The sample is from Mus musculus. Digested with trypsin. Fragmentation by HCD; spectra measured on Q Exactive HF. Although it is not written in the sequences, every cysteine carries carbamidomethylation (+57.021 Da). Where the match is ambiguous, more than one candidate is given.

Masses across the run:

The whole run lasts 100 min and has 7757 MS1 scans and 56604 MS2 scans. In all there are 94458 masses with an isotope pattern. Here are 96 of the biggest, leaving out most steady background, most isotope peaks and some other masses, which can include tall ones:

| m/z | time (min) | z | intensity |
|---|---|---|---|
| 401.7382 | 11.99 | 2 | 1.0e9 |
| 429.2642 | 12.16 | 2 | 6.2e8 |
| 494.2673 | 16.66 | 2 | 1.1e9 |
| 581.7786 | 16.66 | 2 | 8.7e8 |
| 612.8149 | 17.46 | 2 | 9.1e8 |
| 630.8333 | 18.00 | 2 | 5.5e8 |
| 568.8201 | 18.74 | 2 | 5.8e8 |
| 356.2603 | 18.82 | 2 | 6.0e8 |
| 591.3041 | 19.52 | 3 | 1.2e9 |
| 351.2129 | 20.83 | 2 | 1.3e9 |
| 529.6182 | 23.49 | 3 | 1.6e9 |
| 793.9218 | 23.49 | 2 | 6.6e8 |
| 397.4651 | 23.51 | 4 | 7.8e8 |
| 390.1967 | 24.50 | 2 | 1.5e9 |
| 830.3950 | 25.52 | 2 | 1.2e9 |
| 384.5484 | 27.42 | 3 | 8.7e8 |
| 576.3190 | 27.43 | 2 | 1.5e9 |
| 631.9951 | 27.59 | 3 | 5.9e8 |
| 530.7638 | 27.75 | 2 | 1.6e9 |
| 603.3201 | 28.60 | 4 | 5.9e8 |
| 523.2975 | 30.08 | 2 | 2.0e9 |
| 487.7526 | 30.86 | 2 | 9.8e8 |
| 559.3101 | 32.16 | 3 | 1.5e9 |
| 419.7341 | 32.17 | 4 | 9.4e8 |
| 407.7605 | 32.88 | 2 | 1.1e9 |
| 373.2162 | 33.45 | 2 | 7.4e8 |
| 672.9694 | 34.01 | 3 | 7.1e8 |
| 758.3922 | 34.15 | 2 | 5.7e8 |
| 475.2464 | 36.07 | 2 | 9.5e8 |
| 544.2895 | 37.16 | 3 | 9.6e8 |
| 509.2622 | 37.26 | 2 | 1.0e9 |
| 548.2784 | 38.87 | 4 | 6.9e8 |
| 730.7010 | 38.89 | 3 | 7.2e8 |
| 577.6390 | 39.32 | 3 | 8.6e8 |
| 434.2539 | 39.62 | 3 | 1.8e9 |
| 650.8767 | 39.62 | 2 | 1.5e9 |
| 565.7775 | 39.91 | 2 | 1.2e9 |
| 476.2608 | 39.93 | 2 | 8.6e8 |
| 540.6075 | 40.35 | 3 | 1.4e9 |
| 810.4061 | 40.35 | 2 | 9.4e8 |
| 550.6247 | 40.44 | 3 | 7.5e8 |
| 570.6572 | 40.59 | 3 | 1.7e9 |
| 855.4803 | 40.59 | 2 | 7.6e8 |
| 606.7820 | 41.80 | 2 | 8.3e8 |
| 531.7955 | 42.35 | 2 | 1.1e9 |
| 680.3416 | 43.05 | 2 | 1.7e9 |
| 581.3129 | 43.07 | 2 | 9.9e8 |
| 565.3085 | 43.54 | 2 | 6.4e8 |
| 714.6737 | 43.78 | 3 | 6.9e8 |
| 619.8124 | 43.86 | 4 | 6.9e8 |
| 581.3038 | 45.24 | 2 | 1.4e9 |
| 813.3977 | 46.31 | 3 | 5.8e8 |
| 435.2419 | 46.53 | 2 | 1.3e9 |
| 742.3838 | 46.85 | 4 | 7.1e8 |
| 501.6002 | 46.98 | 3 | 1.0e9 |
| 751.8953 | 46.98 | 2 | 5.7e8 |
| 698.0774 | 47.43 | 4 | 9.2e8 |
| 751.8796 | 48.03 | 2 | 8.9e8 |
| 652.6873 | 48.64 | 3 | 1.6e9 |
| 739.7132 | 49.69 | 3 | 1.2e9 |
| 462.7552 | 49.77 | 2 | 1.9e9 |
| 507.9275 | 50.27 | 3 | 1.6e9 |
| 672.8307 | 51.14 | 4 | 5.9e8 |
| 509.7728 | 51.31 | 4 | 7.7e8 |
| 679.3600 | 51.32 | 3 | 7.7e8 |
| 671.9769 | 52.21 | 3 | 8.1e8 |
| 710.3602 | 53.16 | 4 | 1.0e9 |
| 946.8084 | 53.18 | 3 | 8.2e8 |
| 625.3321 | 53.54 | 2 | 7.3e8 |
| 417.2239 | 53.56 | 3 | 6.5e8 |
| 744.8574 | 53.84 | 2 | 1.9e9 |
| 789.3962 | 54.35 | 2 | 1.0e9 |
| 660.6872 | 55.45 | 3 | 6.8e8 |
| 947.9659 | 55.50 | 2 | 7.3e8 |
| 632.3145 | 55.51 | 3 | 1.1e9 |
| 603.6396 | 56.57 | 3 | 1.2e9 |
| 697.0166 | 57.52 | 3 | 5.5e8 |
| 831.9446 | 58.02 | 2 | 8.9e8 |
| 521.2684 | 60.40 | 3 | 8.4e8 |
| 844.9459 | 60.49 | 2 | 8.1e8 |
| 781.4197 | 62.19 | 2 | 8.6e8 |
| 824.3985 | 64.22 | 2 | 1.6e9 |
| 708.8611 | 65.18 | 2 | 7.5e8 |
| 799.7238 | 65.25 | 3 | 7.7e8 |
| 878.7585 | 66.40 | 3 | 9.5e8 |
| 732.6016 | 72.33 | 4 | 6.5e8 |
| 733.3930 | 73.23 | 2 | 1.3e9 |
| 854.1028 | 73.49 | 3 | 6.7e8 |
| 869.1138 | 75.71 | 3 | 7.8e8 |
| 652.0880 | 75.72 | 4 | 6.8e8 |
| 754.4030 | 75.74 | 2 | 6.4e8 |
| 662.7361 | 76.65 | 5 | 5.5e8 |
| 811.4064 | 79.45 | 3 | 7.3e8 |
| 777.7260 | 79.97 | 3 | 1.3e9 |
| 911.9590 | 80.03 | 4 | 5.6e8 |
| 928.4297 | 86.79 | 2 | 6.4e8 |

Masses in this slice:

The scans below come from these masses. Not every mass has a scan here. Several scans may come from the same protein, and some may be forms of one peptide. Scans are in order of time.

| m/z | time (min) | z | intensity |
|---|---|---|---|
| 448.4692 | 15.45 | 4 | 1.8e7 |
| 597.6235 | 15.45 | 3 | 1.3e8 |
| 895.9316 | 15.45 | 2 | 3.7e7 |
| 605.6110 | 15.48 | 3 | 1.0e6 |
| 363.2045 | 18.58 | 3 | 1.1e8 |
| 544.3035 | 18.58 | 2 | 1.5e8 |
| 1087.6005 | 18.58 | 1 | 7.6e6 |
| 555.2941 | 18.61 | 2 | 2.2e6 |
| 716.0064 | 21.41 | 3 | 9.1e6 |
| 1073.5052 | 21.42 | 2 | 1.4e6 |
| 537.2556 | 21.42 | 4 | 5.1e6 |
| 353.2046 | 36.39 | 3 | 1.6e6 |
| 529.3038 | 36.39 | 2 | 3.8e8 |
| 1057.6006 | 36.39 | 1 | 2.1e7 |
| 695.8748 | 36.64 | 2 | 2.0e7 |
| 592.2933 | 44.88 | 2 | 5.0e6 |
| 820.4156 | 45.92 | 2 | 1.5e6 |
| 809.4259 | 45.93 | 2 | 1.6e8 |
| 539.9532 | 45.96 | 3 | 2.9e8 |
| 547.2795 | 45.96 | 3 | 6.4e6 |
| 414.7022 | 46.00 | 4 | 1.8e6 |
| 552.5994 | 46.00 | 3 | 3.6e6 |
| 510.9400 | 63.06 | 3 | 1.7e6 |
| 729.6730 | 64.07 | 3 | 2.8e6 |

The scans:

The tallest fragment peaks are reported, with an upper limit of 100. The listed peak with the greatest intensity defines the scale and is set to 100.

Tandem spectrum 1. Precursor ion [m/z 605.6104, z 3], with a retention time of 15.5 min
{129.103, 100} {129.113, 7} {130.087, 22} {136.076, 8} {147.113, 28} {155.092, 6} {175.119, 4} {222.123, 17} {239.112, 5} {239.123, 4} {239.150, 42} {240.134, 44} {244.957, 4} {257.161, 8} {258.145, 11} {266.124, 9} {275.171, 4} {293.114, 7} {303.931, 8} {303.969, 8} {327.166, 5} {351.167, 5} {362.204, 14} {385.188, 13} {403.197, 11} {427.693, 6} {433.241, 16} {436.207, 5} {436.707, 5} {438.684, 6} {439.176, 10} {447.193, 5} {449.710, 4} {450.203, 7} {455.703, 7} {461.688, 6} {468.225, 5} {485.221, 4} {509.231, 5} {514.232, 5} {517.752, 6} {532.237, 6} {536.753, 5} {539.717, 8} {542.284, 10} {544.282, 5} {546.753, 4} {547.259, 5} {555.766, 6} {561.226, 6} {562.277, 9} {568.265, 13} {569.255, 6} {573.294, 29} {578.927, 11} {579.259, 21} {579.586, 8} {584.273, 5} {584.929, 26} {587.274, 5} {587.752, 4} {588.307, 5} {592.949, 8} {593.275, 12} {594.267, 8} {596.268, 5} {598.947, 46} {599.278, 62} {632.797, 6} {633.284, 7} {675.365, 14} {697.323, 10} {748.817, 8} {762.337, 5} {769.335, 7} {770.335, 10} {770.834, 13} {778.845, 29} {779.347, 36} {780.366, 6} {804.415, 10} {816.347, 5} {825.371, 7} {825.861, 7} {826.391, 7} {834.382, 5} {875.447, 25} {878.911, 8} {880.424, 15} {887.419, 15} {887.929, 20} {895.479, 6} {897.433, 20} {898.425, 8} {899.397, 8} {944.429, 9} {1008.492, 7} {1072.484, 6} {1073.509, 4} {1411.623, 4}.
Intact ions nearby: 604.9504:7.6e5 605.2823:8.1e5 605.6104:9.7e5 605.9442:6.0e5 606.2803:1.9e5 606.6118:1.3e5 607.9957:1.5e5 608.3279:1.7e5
Proposed sequence: QKYEETHAELEASQK + an aluminium ion in place of three protons (+23.958 Da) (site open) (0.90)
Labelled peaks: y(1) 147.113, y(2) 275.171, y(3) 362.204, y(4) 433.241, y(5) 562.277, y(6) 675.365, y(8) 899.397, y(8)^2 450.203, y(10)^2 569.255, b(2) 257.161, b(6) 779.347, b(13)^2 770.834, y(1)-H2O 129.103, y(1)-NH3 130.087, y(2)-NH3 258.145, y(5)-H2O 544.282, b(2)-H2O 239.150, b(2)-NH3 240.134, b(3)-NH3 403.197, b(4)-NH3 532.237, b(6)-NH3 762.337, b(7)-H2O^2 449.710, b(8)-H2O^2 485.221, b(14)-H2O^2 825.861, imm Y 136.076

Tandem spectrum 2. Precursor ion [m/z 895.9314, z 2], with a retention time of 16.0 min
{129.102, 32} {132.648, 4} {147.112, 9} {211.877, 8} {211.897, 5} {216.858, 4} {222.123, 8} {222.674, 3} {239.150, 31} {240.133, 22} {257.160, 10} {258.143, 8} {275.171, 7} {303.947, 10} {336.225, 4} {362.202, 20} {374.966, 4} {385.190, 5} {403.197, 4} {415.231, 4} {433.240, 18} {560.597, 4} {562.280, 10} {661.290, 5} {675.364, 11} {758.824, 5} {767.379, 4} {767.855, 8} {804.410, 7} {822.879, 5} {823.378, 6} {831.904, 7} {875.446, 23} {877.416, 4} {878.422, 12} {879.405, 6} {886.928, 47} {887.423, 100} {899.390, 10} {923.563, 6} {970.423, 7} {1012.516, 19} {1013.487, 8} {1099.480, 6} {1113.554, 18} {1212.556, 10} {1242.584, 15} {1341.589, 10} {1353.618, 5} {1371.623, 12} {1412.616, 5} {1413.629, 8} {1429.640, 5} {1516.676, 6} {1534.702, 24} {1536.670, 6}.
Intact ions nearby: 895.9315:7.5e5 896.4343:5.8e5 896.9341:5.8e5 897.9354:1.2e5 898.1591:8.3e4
Against scan 1, the neutral mass is about 23.96 Da lighter. Shared peaks include scan 1's b(2), y(1), y(2), y(3), y(4), y(5) and y(6). Moved by the same mass: scan 1's y(8) to 875.446.
Proposed sequence: QKYEETHAELEASQK (0.99)
Labelled peaks: y(1) 147.112, y(2) 275.171, y(3) 362.202, y(4) 433.240, y(5) 562.280, y(6) 675.364, y(7) 804.410, y(8) 875.446, y(9) 1012.516, y(10) 1113.554, y(11) 1242.584, y(12) 1371.623, y(13) 1534.702, y(13)^2 767.855, y(14)^2 831.904, b(2) 257.160, b(12) 1429.640, b(13) 1516.676, b(14)^2 822.879, y(1)-H2O 129.102, y(2)-NH3 258.143, y(4)-H2O 415.231, y(12)-H2O 1353.618, y(14)-NH3^2 823.378, b(2)-H2O 239.150, b(2)-NH3 240.133, b(3)-NH3 403.197, b(5)-NH3 661.290, b(7)-NH3 899.390, b(8)-NH3 970.423, b(9)-NH3 1099.480, b(10)-NH3 1212.556, b(11)-NH3 1341.589, b(12)-NH3 1412.616, p-H2O^2 886.928, p-NH3^2 887.423, b(12)-NH3 iso1 1413.629

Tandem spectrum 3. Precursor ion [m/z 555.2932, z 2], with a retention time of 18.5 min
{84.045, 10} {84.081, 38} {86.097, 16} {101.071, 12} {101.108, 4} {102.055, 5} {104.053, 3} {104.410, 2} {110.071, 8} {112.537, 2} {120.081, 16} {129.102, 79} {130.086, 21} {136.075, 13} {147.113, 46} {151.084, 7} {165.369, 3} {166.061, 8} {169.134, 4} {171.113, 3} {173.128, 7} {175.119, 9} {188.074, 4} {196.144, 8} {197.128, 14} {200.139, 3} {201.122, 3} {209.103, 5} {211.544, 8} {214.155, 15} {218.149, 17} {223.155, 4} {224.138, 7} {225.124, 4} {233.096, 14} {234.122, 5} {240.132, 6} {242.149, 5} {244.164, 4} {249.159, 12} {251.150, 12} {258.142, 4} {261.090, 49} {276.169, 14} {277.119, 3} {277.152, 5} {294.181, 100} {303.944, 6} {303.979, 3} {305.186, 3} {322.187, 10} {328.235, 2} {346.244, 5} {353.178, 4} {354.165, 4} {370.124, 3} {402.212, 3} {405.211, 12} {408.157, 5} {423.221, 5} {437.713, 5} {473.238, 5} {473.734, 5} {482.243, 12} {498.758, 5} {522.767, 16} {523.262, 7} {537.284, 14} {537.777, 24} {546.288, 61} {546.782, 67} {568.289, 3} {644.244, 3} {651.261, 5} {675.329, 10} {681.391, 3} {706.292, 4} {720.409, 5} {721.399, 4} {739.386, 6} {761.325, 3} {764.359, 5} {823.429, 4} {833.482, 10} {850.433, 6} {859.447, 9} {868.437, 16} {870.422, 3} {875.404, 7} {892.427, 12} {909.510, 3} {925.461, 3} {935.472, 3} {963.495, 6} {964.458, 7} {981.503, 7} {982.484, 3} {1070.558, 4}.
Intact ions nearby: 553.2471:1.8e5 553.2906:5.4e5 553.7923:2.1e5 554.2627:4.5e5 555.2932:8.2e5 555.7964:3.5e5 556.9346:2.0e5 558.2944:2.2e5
Proposed sequence: QLEEEIKAK, carrying a sodium ion in place of a proton (+21.982 Da) at an undetermined site (0.90)
Labelled peaks: y(1) 147.113, y(2) 218.149, y(3) 346.244, y(6) 739.386, y(7) 868.437, b(2) 242.149, b(5) 651.261, b(7) 892.427, b(8)^2 482.243, y(1)-H2O 129.102, y(1)-NH3 130.086, y(2)-H2O 200.139, y(2)-NH3 201.122, y(3)-H2O 328.235, y(6)-H2O 721.399, y(7)-H2O 850.433, y(8)-H2O 963.495, b(2)-H2O 224.138, b(2)-NH3 225.124, b(3)-H2O 353.178, b(3)-NH3 354.165, b(7)-NH3 875.404, b(7)-H2O^2 437.713, b(8)-H2O^2 473.238, b(8)-NH3^2 473.734, a(1) 101.071, a(2) 214.155, p-H2O^2 546.288, p-NH3^2 546.782, imm E-H2O 84.045, imm K-NH3 84.081, imm L/I 86.097, imm K 101.108, imm E 102.055

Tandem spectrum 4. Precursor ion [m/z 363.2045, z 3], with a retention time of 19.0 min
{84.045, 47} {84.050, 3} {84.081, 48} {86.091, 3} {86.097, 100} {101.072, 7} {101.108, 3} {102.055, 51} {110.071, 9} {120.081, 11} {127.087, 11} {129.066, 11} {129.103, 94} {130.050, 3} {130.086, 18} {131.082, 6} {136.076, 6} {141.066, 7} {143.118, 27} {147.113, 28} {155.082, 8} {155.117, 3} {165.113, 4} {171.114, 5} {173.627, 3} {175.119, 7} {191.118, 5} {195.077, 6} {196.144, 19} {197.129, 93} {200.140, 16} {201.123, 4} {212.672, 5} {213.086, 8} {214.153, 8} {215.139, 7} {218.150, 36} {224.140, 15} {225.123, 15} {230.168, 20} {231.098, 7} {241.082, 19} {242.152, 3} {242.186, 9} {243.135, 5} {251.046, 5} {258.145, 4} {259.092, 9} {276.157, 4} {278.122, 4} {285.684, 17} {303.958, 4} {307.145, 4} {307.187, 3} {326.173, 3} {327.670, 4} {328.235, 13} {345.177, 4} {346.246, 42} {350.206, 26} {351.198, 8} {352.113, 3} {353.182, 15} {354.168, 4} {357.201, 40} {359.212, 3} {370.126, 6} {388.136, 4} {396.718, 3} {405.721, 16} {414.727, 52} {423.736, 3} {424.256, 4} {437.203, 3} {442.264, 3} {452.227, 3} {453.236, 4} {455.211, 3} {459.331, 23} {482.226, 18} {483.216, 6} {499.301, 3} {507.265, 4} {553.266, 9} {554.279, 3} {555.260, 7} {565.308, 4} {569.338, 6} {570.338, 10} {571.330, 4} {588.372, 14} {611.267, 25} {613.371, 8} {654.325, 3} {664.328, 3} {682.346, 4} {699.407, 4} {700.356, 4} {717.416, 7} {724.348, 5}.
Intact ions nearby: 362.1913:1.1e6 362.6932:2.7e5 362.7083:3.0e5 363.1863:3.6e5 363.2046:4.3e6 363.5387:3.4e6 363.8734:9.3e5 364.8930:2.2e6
Against scan 3, this peptide measures about 21.98 Da lighter. Recurring here: scan 3's b(2), y(1), y(2) and y(3). Moved by the same mass: scan 3's y(6) to 717.416.
Proposed sequence: QLEEEIKAK (0.99)
Labelled peaks: y(1) 147.113, y(2) 218.150, y(3) 346.246, y(3)^2 173.627, y(4) 459.331, y(4)^2 230.168, y(5) 588.372, y(6) 717.416, y(6)^2 359.212, y(7)^2 423.736, b(2) 242.152, y(1)-H2O 129.103, y(1)-NH3 130.086, y(2)-H2O 200.140, y(2)-NH3 201.123, y(3)-H2O 328.235, y(3)-NH3^2 165.113, y(5)-H2O^2 285.684, y(6)-H2O 699.407, y(6)-H2O^2 350.206, y(7)-H2O^2 414.727, b(2)-H2O 224.140, b(2)-NH3 225.123, b(3)-H2O 353.182, b(3)-NH3 354.168, b(4)-H2O 482.226, b(5)-H2O 611.267, b(6)-H2O 724.348, a(1) 101.072, a(2) 214.153, p-H2O^3 357.201, LE-CO internal 215.139, EE-CO internal 231.098, EE-H2O internal 241.082, IK internal 242.186, LE internal 243.135, EE internal 259.092, EEE-H2O internal 370.126, EEE internal 388.136, EIKA internal 442.264, imm E-H2O 84.045, imm K-NH3 84.081, imm L/I 86.097, imm K 101.108, imm E 102.055

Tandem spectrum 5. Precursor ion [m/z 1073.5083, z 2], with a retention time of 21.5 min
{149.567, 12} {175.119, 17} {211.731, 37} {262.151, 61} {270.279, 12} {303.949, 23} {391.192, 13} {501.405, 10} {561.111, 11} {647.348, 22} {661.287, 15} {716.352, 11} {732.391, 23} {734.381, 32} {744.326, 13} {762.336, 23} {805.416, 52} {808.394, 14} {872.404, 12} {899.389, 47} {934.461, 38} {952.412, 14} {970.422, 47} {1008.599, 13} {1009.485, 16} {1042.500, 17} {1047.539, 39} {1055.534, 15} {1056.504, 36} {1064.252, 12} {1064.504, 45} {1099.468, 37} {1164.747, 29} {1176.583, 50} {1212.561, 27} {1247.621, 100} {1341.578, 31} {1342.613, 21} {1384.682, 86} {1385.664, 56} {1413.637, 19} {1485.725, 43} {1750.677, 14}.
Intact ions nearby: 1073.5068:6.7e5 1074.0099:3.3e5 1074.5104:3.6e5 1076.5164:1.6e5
Proposed sequence: [Gln->pyro-Glu]-QKYEETHAELEASQKESR (0.99)
Labelled peaks: y(1) 175.119, y(2) 262.151, y(3) 391.192, y(5) 647.348, y(6) 734.381, y(7) 805.416, y(8) 934.461, y(9) 1047.539, y(10) 1176.583, y(11) 1247.621, y(12) 1384.682, y(13) 1485.725, y(15)^2 872.404, b(5) 661.287, b(6) 762.336, b(7) 899.389, b(8) 970.422, b(9) 1099.468, b(10) 1212.561, b(11) 1341.578, y(17)-NH3^2 1009.485, b(6)-H2O 744.326, b(8)-H2O 952.412, p-H2O^2 1064.504

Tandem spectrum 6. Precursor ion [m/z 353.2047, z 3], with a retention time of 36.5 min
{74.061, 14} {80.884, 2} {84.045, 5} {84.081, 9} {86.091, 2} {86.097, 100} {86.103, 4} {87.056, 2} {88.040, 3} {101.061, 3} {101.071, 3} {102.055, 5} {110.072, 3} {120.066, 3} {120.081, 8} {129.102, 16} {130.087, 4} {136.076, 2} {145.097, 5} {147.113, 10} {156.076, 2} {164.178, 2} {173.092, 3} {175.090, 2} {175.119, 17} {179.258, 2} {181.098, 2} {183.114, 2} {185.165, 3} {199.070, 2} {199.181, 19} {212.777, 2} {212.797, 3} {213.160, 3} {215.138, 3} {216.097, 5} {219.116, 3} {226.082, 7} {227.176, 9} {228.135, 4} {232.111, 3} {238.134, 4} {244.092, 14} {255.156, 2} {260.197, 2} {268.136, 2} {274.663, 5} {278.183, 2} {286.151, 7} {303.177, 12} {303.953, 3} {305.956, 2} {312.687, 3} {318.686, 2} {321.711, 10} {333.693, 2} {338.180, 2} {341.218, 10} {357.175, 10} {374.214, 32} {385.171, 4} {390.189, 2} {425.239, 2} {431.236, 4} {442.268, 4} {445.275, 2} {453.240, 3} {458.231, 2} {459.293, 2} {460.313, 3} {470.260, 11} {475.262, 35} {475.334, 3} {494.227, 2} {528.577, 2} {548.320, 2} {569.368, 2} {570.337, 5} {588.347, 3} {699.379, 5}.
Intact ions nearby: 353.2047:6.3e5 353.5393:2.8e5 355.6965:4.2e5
Proposed sequence: LINELTAQR (0.99)
Labelled peaks: y(1) 175.119, y(2) 303.177, y(3) 374.214, y(4) 475.262, y(4)^2 238.134, y(5) 588.347, b(2) 227.176, b(3) 341.218, b(4) 470.260, y(2)-NH3 286.151, y(4)-NH3 458.231, y(5)-H2O 570.337, y(6)-H2O 699.379, a(2) 199.181, a(4) 442.268, TA-CO internal 145.097, TA internal 173.092, LT internal 215.138, NE-CO internal 216.097, NE-H2O internal 226.082, IN internal 228.135, NE internal 244.092, INE internal 357.175, imm T 74.061, imm E-H2O 84.045, imm L/I 86.097, imm N 87.056, imm Q 101.071, imm E 102.055

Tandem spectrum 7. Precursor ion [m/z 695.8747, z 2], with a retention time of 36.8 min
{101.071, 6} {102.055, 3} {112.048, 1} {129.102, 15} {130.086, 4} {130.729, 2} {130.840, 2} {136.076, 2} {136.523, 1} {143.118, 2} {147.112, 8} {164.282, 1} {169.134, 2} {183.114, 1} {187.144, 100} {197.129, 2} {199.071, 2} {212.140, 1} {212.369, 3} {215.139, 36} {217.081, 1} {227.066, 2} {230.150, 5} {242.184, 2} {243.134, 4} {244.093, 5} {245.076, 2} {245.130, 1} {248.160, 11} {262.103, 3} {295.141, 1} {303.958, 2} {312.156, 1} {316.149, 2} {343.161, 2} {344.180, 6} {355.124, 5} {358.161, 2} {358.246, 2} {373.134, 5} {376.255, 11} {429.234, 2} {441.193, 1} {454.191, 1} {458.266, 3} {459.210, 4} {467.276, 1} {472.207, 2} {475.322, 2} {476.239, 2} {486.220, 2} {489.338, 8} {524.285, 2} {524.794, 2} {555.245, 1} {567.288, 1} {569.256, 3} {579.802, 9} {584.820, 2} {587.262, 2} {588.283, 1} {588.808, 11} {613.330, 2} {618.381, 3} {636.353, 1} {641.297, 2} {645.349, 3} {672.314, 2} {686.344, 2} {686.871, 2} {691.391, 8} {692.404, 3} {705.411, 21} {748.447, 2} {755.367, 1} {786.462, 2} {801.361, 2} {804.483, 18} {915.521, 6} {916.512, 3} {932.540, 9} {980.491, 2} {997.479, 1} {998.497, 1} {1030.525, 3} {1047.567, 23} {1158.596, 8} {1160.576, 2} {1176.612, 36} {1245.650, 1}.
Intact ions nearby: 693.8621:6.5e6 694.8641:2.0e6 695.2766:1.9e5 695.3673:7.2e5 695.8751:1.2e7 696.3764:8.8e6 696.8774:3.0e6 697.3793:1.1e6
Proposed sequence: TLEDQVSELKTK (0.99)
Labelled peaks: y(1) 147.112, y(2) 248.160, y(3) 376.255, y(4) 489.338, y(5) 618.381, y(6) 705.411, y(7) 804.483, y(8) 932.540, y(9) 1047.567, y(9)^2 524.285, y(10) 1176.612, y(10)^2 588.808, y(11)^2 645.349, b(2) 215.139, b(3) 344.180, b(4) 459.210, b(5) 587.262, y(1)-H2O 129.102, y(1)-NH3 130.086, y(2)-H2O 230.150, y(3)-H2O 358.246, y(7)-H2O 786.462, y(8)-NH3 915.521, y(8)-NH3^2 458.266, y(10)-H2O 1158.596, y(10)-H2O^2 579.802, y(11)-H2O^2 636.353, b(2)-H2O 197.129, b(4)-H2O 441.193, b(5)-H2O 569.256, b(9)-H2O 997.479, a(2) 187.144, p-H2O^2 686.871, SE-H2O internal 199.071, SE internal 217.081, ED-H2O internal 227.066, LK internal 242.184, LE internal 243.134, DQ internal 244.093, ED internal 245.076, VSE internal 316.149, DQV internal 343.161, EDQ-H2O internal 355.124, LED internal 358.161, EDQ internal 373.134, VSEL internal 429.234, EDQV internal 472.207, LEDQ internal 486.220, imm Q 101.071, imm E 102.055

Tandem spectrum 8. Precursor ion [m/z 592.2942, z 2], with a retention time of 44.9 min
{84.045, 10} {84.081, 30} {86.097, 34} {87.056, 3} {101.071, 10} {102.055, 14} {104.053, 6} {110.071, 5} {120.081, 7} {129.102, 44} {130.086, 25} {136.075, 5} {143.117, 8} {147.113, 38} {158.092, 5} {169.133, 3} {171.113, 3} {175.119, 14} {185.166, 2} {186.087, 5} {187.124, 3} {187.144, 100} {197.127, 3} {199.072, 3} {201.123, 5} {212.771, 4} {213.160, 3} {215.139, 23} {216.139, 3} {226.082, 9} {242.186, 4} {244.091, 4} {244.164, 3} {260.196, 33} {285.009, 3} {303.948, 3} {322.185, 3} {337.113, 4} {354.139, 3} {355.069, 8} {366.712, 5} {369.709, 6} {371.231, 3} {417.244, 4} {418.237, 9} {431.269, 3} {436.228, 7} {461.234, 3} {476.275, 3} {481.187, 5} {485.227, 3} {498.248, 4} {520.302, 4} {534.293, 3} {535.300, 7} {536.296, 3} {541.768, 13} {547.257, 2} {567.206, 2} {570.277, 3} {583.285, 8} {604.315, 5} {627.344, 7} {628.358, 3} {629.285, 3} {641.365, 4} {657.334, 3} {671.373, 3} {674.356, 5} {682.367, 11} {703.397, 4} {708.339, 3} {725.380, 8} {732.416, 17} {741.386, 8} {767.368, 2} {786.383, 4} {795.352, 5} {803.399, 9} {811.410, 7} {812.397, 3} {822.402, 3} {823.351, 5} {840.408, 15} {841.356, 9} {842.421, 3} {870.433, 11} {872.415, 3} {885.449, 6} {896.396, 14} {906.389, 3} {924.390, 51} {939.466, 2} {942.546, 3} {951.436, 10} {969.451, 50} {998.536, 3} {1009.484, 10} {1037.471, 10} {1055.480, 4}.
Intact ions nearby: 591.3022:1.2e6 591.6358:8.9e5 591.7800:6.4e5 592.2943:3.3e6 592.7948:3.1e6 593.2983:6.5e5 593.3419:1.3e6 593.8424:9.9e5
Relative to scan 7, this peptide measures about 207.16 Da lighter. Shared peaks include that scan's b(2) and y(1). Moved by the same mass, divided by the ion's charge: that scan's y(9) to 840.408 (y(7) here), y(10) to 969.451 (y(8) here), y(10)^2 to 485.227 (y(8)^2 here), y(11)^2 to 541.768 (y(9)^2 here).
Proposed sequence: TLEDQVSELK with a sodium ion in place of a proton (+21.982 Da); the site is not settled (0.90)
Labelled peaks: y(1) 147.113, y(2) 260.196, y(4) 476.275, y(6) 703.397, y(7) 840.408, y(8) 969.451, y(8)^2 485.227, y(9)^2 541.768, b(2) 215.139, b(4) 481.187, b(7) 795.352, b(8) 924.390, b(9) 1037.471, y(1)-H2O 129.102, y(1)-NH3 130.086, y(2)-H2O 242.186, y(3)-H2O 371.231, y(7)-H2O 822.402, y(8)-H2O 951.436, b(2)-H2O 197.127, b(8)-H2O 906.389, a(2) 187.144, a(8) 896.396, a(9) 1009.484, p-H2O^2 583.285, imm E-H2O 84.045, imm K-NH3 84.081, imm L/I 86.097, imm Q 101.071, imm E 102.055

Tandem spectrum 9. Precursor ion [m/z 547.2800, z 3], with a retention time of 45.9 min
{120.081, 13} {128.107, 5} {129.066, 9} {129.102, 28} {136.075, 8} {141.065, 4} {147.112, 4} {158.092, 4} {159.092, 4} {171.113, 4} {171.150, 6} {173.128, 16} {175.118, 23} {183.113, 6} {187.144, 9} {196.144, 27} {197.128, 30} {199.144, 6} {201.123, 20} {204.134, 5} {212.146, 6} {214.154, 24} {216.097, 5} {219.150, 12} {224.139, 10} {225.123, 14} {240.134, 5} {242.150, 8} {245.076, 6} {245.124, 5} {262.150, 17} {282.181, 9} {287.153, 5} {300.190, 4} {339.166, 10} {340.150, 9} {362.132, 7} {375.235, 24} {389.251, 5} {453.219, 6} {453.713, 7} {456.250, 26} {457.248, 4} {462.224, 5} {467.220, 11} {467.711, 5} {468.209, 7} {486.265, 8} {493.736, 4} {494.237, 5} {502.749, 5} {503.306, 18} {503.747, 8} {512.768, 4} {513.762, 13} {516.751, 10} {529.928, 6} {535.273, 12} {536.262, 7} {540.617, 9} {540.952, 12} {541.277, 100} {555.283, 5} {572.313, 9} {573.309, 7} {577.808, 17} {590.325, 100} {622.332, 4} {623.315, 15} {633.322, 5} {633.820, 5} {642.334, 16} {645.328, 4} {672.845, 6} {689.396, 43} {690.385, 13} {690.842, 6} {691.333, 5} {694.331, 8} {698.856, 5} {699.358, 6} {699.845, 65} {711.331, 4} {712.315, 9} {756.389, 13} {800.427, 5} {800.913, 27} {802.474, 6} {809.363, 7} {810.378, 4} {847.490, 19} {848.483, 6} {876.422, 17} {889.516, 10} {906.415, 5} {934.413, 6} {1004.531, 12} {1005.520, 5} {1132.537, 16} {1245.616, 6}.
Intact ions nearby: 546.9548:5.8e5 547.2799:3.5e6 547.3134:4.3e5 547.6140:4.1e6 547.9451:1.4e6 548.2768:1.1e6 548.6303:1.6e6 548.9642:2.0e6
Proposed sequence: QLDEKDSLVSQLSR with a sodium ion in place of a proton (+21.982 Da) (unlocalised) (0.90)
Labelled peaks: y(1) 175.118, y(2) 262.150, y(3) 375.235, y(5) 590.325, y(6) 689.396, y(7) 802.474, y(8) 889.516, y(9)^2 513.762, y(10)^2 577.808, y(11)^2 642.334, y(12)^2 699.845, y(13)^2 756.389, b(2) 242.150, y(1)-NH3 158.092, y(2)-NH3 245.124, y(4)-NH3 486.265, y(5)-H2O 572.313, y(5)-NH3 573.309, y(5)-NH3^2 287.153, y(11)-H2O^2 633.322, y(11)-NH3^2 633.820, y(12)-H2O^2 690.842, y(12)-NH3^2 691.333, b(2)-H2O 224.139, b(2)-NH3 225.123, b(3)-H2O 339.166, b(3)-NH3 340.150, b(4)-H2O 468.209, b(8)-NH3 934.413, b(8)-H2O^2 467.220, b(8)-NH3^2 467.711, b(9)-H2O^2 516.751, a(2) 214.154, p-H2O^3 541.277, SL-CO internal 173.128, SL-H2O internal 183.113, SL internal 201.123, SQ internal 216.097, DE internal 245.076, SLV-H2O internal 282.181, SLV internal 300.190

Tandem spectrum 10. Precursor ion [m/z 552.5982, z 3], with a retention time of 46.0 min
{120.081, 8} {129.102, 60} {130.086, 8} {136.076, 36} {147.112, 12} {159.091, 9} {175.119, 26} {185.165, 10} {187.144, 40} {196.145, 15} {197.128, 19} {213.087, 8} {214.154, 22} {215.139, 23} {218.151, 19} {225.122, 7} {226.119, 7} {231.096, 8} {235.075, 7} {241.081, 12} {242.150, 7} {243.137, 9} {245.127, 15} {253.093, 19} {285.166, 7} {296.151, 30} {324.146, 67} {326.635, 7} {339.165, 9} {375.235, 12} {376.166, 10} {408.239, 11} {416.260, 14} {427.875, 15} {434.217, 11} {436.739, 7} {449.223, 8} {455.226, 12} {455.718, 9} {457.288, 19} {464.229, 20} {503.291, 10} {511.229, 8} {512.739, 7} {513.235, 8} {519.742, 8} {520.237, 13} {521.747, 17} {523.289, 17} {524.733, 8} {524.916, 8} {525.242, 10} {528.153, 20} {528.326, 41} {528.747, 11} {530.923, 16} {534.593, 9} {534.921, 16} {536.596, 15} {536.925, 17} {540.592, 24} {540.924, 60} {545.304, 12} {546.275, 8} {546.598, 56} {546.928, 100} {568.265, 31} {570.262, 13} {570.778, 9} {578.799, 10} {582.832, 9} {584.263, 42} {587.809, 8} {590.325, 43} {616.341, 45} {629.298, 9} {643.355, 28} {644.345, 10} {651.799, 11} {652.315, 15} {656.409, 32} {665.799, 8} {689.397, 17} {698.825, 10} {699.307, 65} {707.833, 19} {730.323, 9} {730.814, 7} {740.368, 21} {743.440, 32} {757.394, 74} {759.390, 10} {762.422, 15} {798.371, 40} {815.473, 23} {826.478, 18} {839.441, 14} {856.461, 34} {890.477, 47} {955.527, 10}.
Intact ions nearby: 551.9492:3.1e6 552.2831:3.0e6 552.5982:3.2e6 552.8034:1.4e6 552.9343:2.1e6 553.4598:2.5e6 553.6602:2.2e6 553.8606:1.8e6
Compared with scan 9, this peptide measures about 15.95 Da heavier. Recurring here: that scan's b(2), y(1), y(3), y(5) and y(6). Moved by the same mass, divided by the ion's charge: that scan's y(9)^2 to 521.747, y(12)^2 to 707.833.
Proposed sequence: QLDEKDSLVSQLSR with a calcium ion in place of two protons (+37.947 Da) (unlocalised) (0.90)
Labelled peaks: y(1) 175.119, y(3) 375.235, y(4) 503.291, y(5) 590.325, y(6) 689.397, y(9)^2 521.747, y(12)^2 707.833, b(2) 242.150, y(2)-NH3 245.127, y(9)-H2O^2 512.739, y(9)-NH3^2 513.235, y(12)-H2O^2 698.825, y(12)-NH3^2 699.307, b(2)-NH3 225.122, b(3)-H2O 339.165, b(9)-H2O^2 524.733, a(2) 214.154, p-H2O^3 546.598, p-NH3^3 546.928

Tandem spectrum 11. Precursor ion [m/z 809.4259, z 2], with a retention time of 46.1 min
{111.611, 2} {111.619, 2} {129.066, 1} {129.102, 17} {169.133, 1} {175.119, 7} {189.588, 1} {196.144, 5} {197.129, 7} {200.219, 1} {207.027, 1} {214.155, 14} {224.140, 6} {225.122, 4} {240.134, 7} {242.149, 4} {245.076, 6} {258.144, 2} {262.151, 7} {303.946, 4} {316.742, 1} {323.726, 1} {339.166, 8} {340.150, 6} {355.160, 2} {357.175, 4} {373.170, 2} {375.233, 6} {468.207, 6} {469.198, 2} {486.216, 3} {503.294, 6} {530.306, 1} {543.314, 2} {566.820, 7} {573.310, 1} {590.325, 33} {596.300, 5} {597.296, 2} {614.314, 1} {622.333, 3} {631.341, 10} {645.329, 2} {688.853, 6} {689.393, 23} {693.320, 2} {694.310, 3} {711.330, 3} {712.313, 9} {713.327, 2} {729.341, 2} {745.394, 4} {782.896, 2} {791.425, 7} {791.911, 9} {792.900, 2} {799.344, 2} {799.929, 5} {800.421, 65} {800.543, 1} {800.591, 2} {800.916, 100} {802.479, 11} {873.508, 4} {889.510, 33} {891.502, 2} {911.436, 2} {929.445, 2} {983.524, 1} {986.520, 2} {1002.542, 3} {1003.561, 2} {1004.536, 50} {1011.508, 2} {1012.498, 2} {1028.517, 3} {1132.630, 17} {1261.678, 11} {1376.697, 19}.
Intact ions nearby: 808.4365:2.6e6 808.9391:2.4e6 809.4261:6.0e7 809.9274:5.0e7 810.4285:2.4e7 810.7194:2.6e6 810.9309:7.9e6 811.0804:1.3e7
Against scan 9, this peptide measures about 21.98 Da lighter. Shared peaks include scan 9's b(2), y(1), y(2), y(3), y(5), y(6), y(7) and y(8). Shifted by that mass, divided by the ion's charge: that scan's y(10)^2 to 566.820, y(11)^2 to 631.341, y(12)^2 to 688.853, y(13)^2 to 745.394.
Proposed sequence: QLDEKDSLVSQLSR (0.99)
Labelled peaks: y(1) 175.119, y(2) 262.151, y(3) 375.233, y(4) 503.294, y(5) 590.325, y(6) 689.393, y(7) 802.479, y(8) 889.510, y(9) 1004.536, y(10) 1132.630, y(10)^2 566.820, y(11) 1261.678, y(11)^2 631.341, y(12) 1376.697, y(12)^2 688.853, y(13)^2 745.394, b(2) 242.149, b(3) 357.175, b(4) 486.216, b(5) 614.314, b(6) 729.341, b(9) 1028.517, y(9)-H2O 986.520, y(11)-H2O^2 622.333, b(2)-H2O 224.140, b(2)-NH3 225.122, b(3)-H2O 339.166, b(3)-NH3 340.150, b(4)-H2O 468.207, b(4)-NH3 469.198, b(5)-H2O 596.300, b(6)-H2O 711.330, b(6)-NH3 712.313, b(7)-NH3 799.344, b(8)-H2O 911.436, b(9)-NH3 1011.508, a(2) 214.155, p-H2O^2 800.421, p-NH3^2 800.916, EK-H2O internal 240.134, DE internal 245.076, EK internal 258.144, DEK-H2O internal 355.160, DEK internal 373.170

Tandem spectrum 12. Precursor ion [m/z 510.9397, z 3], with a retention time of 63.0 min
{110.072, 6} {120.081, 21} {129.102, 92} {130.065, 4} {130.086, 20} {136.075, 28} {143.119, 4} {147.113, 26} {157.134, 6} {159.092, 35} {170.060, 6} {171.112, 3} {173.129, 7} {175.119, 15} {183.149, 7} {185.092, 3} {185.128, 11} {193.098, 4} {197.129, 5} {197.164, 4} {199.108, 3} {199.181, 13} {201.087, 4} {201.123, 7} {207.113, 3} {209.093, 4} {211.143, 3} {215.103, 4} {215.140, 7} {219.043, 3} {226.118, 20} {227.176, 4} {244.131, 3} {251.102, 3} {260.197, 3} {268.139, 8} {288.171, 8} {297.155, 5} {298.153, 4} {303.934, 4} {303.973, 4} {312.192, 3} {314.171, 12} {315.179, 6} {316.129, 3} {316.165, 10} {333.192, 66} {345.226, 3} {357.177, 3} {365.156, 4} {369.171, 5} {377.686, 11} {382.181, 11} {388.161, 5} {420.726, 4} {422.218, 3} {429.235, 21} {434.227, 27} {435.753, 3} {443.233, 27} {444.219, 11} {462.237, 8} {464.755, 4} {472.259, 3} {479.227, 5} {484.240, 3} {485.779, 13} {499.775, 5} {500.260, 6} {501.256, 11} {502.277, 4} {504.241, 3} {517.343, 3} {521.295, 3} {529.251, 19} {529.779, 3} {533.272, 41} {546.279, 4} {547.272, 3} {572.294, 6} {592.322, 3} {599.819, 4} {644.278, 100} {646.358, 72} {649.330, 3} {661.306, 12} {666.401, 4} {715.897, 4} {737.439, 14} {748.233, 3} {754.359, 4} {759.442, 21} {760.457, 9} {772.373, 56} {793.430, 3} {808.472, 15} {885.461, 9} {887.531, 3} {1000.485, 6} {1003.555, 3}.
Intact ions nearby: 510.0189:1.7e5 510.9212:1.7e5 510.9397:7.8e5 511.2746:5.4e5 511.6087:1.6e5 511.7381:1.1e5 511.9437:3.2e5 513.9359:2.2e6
Proposed sequence: [Gln->pyro-Glu]-QRNFDKILAEWK (0.99)
Labelled peaks: y(1) 147.113, y(2) 333.192, y(3) 462.237, y(4) 533.272, y(5) 646.358, y(6) 759.442, y(7) 887.531, b(2) 268.139, b(3) 382.181, b(4) 529.251, b(5) 644.278, b(6) 772.373, b(7) 885.461, b(7)^2 443.233, b(8)^2 499.775, b(10)^2 599.819, y(1)-H2O 129.102, y(1)-NH3 130.086, y(2)-H2O 315.179, y(2)-NH3 316.165, y(3)-H2O 444.219, y(7)-NH3^2 435.753, b(3)-NH3 365.156, b(6)-H2O 754.359, b(6)-H2O^2 377.686, b(7)-H2O^2 434.227, a(4) 501.256, LA-CO internal 157.134, LA internal 185.128, IL-CO internal 199.181, AE internal 201.087, IL internal 227.176, DK internal 244.131, LAE internal 314.171, EW internal 316.129, imm F 120.081, imm W 159.092

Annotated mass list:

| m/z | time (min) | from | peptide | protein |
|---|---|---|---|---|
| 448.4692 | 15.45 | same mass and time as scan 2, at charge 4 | QKYEETHAELEASQK | Myh1 (or a close relative) |
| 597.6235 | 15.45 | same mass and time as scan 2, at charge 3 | QKYEETHAELEASQK | Myh1 (or a close relative) |
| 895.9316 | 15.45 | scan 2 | QKYEETHAELEASQK | Myh1 (or a close relative) |
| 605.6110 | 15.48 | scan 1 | QKYEETHAELEASQK, carrying an aluminium ion in place of three protons (+23.958 Da) at an undetermined site | Myh1 (or a close relative) |
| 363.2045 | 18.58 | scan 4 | QLEEEIKAK | Myh1 |
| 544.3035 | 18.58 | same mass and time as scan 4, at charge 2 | QLEEEIKAK | Myh1 |
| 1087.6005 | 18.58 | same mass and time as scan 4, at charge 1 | QLEEEIKAK | Myh1 |
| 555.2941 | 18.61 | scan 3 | QLEEEIKAK plus a sodium ion in place of a proton (+21.982 Da), site not determined | Myh1 |
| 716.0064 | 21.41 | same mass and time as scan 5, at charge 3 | [Gln->pyro-Glu]-QKYEETHAELEASQKESR | Myh1 |
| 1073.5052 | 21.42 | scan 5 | [Gln->pyro-Glu]-QKYEETHAELEASQKESR | Myh1 |
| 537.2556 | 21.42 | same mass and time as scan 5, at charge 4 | [Gln->pyro-Glu]-QKYEETHAELEASQKESR | Myh1 |
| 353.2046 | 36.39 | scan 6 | LINELTAQR | Myh1 (or a close relative) |
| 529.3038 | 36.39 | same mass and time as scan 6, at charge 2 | LINELTAQR | Myh1 (or a close relative) |
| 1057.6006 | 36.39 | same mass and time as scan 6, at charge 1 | LINELTAQR | Myh1 (or a close relative) |
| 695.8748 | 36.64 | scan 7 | TLEDQVSELKTK | Myh1 |
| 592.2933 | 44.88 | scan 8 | TLEDQVSELK + a sodium ion in place of a proton (+21.982 Da) (site open) | Myh1 (or a close relative) |
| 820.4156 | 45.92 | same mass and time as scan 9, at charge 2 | QLDEKDSLVSQLSR and a sodium ion in place of a proton (+21.982 Da), position not fixed by the fragments | Myh1 |
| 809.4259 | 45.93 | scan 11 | QLDEKDSLVSQLSR | Myh1 |
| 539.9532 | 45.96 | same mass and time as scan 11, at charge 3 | QLDEKDSLVSQLSR | Myh1 |
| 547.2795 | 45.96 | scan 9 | QLDEKDSLVSQLSR with a sodium ion in place of a proton (+21.982 Da) (unlocalised) | Myh1 |
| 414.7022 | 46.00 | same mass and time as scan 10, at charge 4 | QLDEKDSLVSQLSR plus a calcium ion in place of two protons (+37.947 Da), site not determined | Myh1 |
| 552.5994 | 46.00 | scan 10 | QLDEKDSLVSQLSR and a calcium ion in place of two protons (+37.947 Da), position not fixed by the fragments | Myh1 |
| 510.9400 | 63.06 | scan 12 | [Gln->pyro-Glu]-QRNFDKILAEWK | Myh1 (or a close relative) |
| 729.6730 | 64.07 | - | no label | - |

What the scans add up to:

- Scans 1, 2, 3, 4, 5, 6, 7, 8, 9, 10, 11 and 12: 8 peptides of Myosin-1 (Myh1, Q5SX40). These scans cover residues 1258-1269, 1276-1284, 1297-1310, 1325-1333 and 1453-1482 of its 1942 residues. 4 of the peptides could also come from a close relative.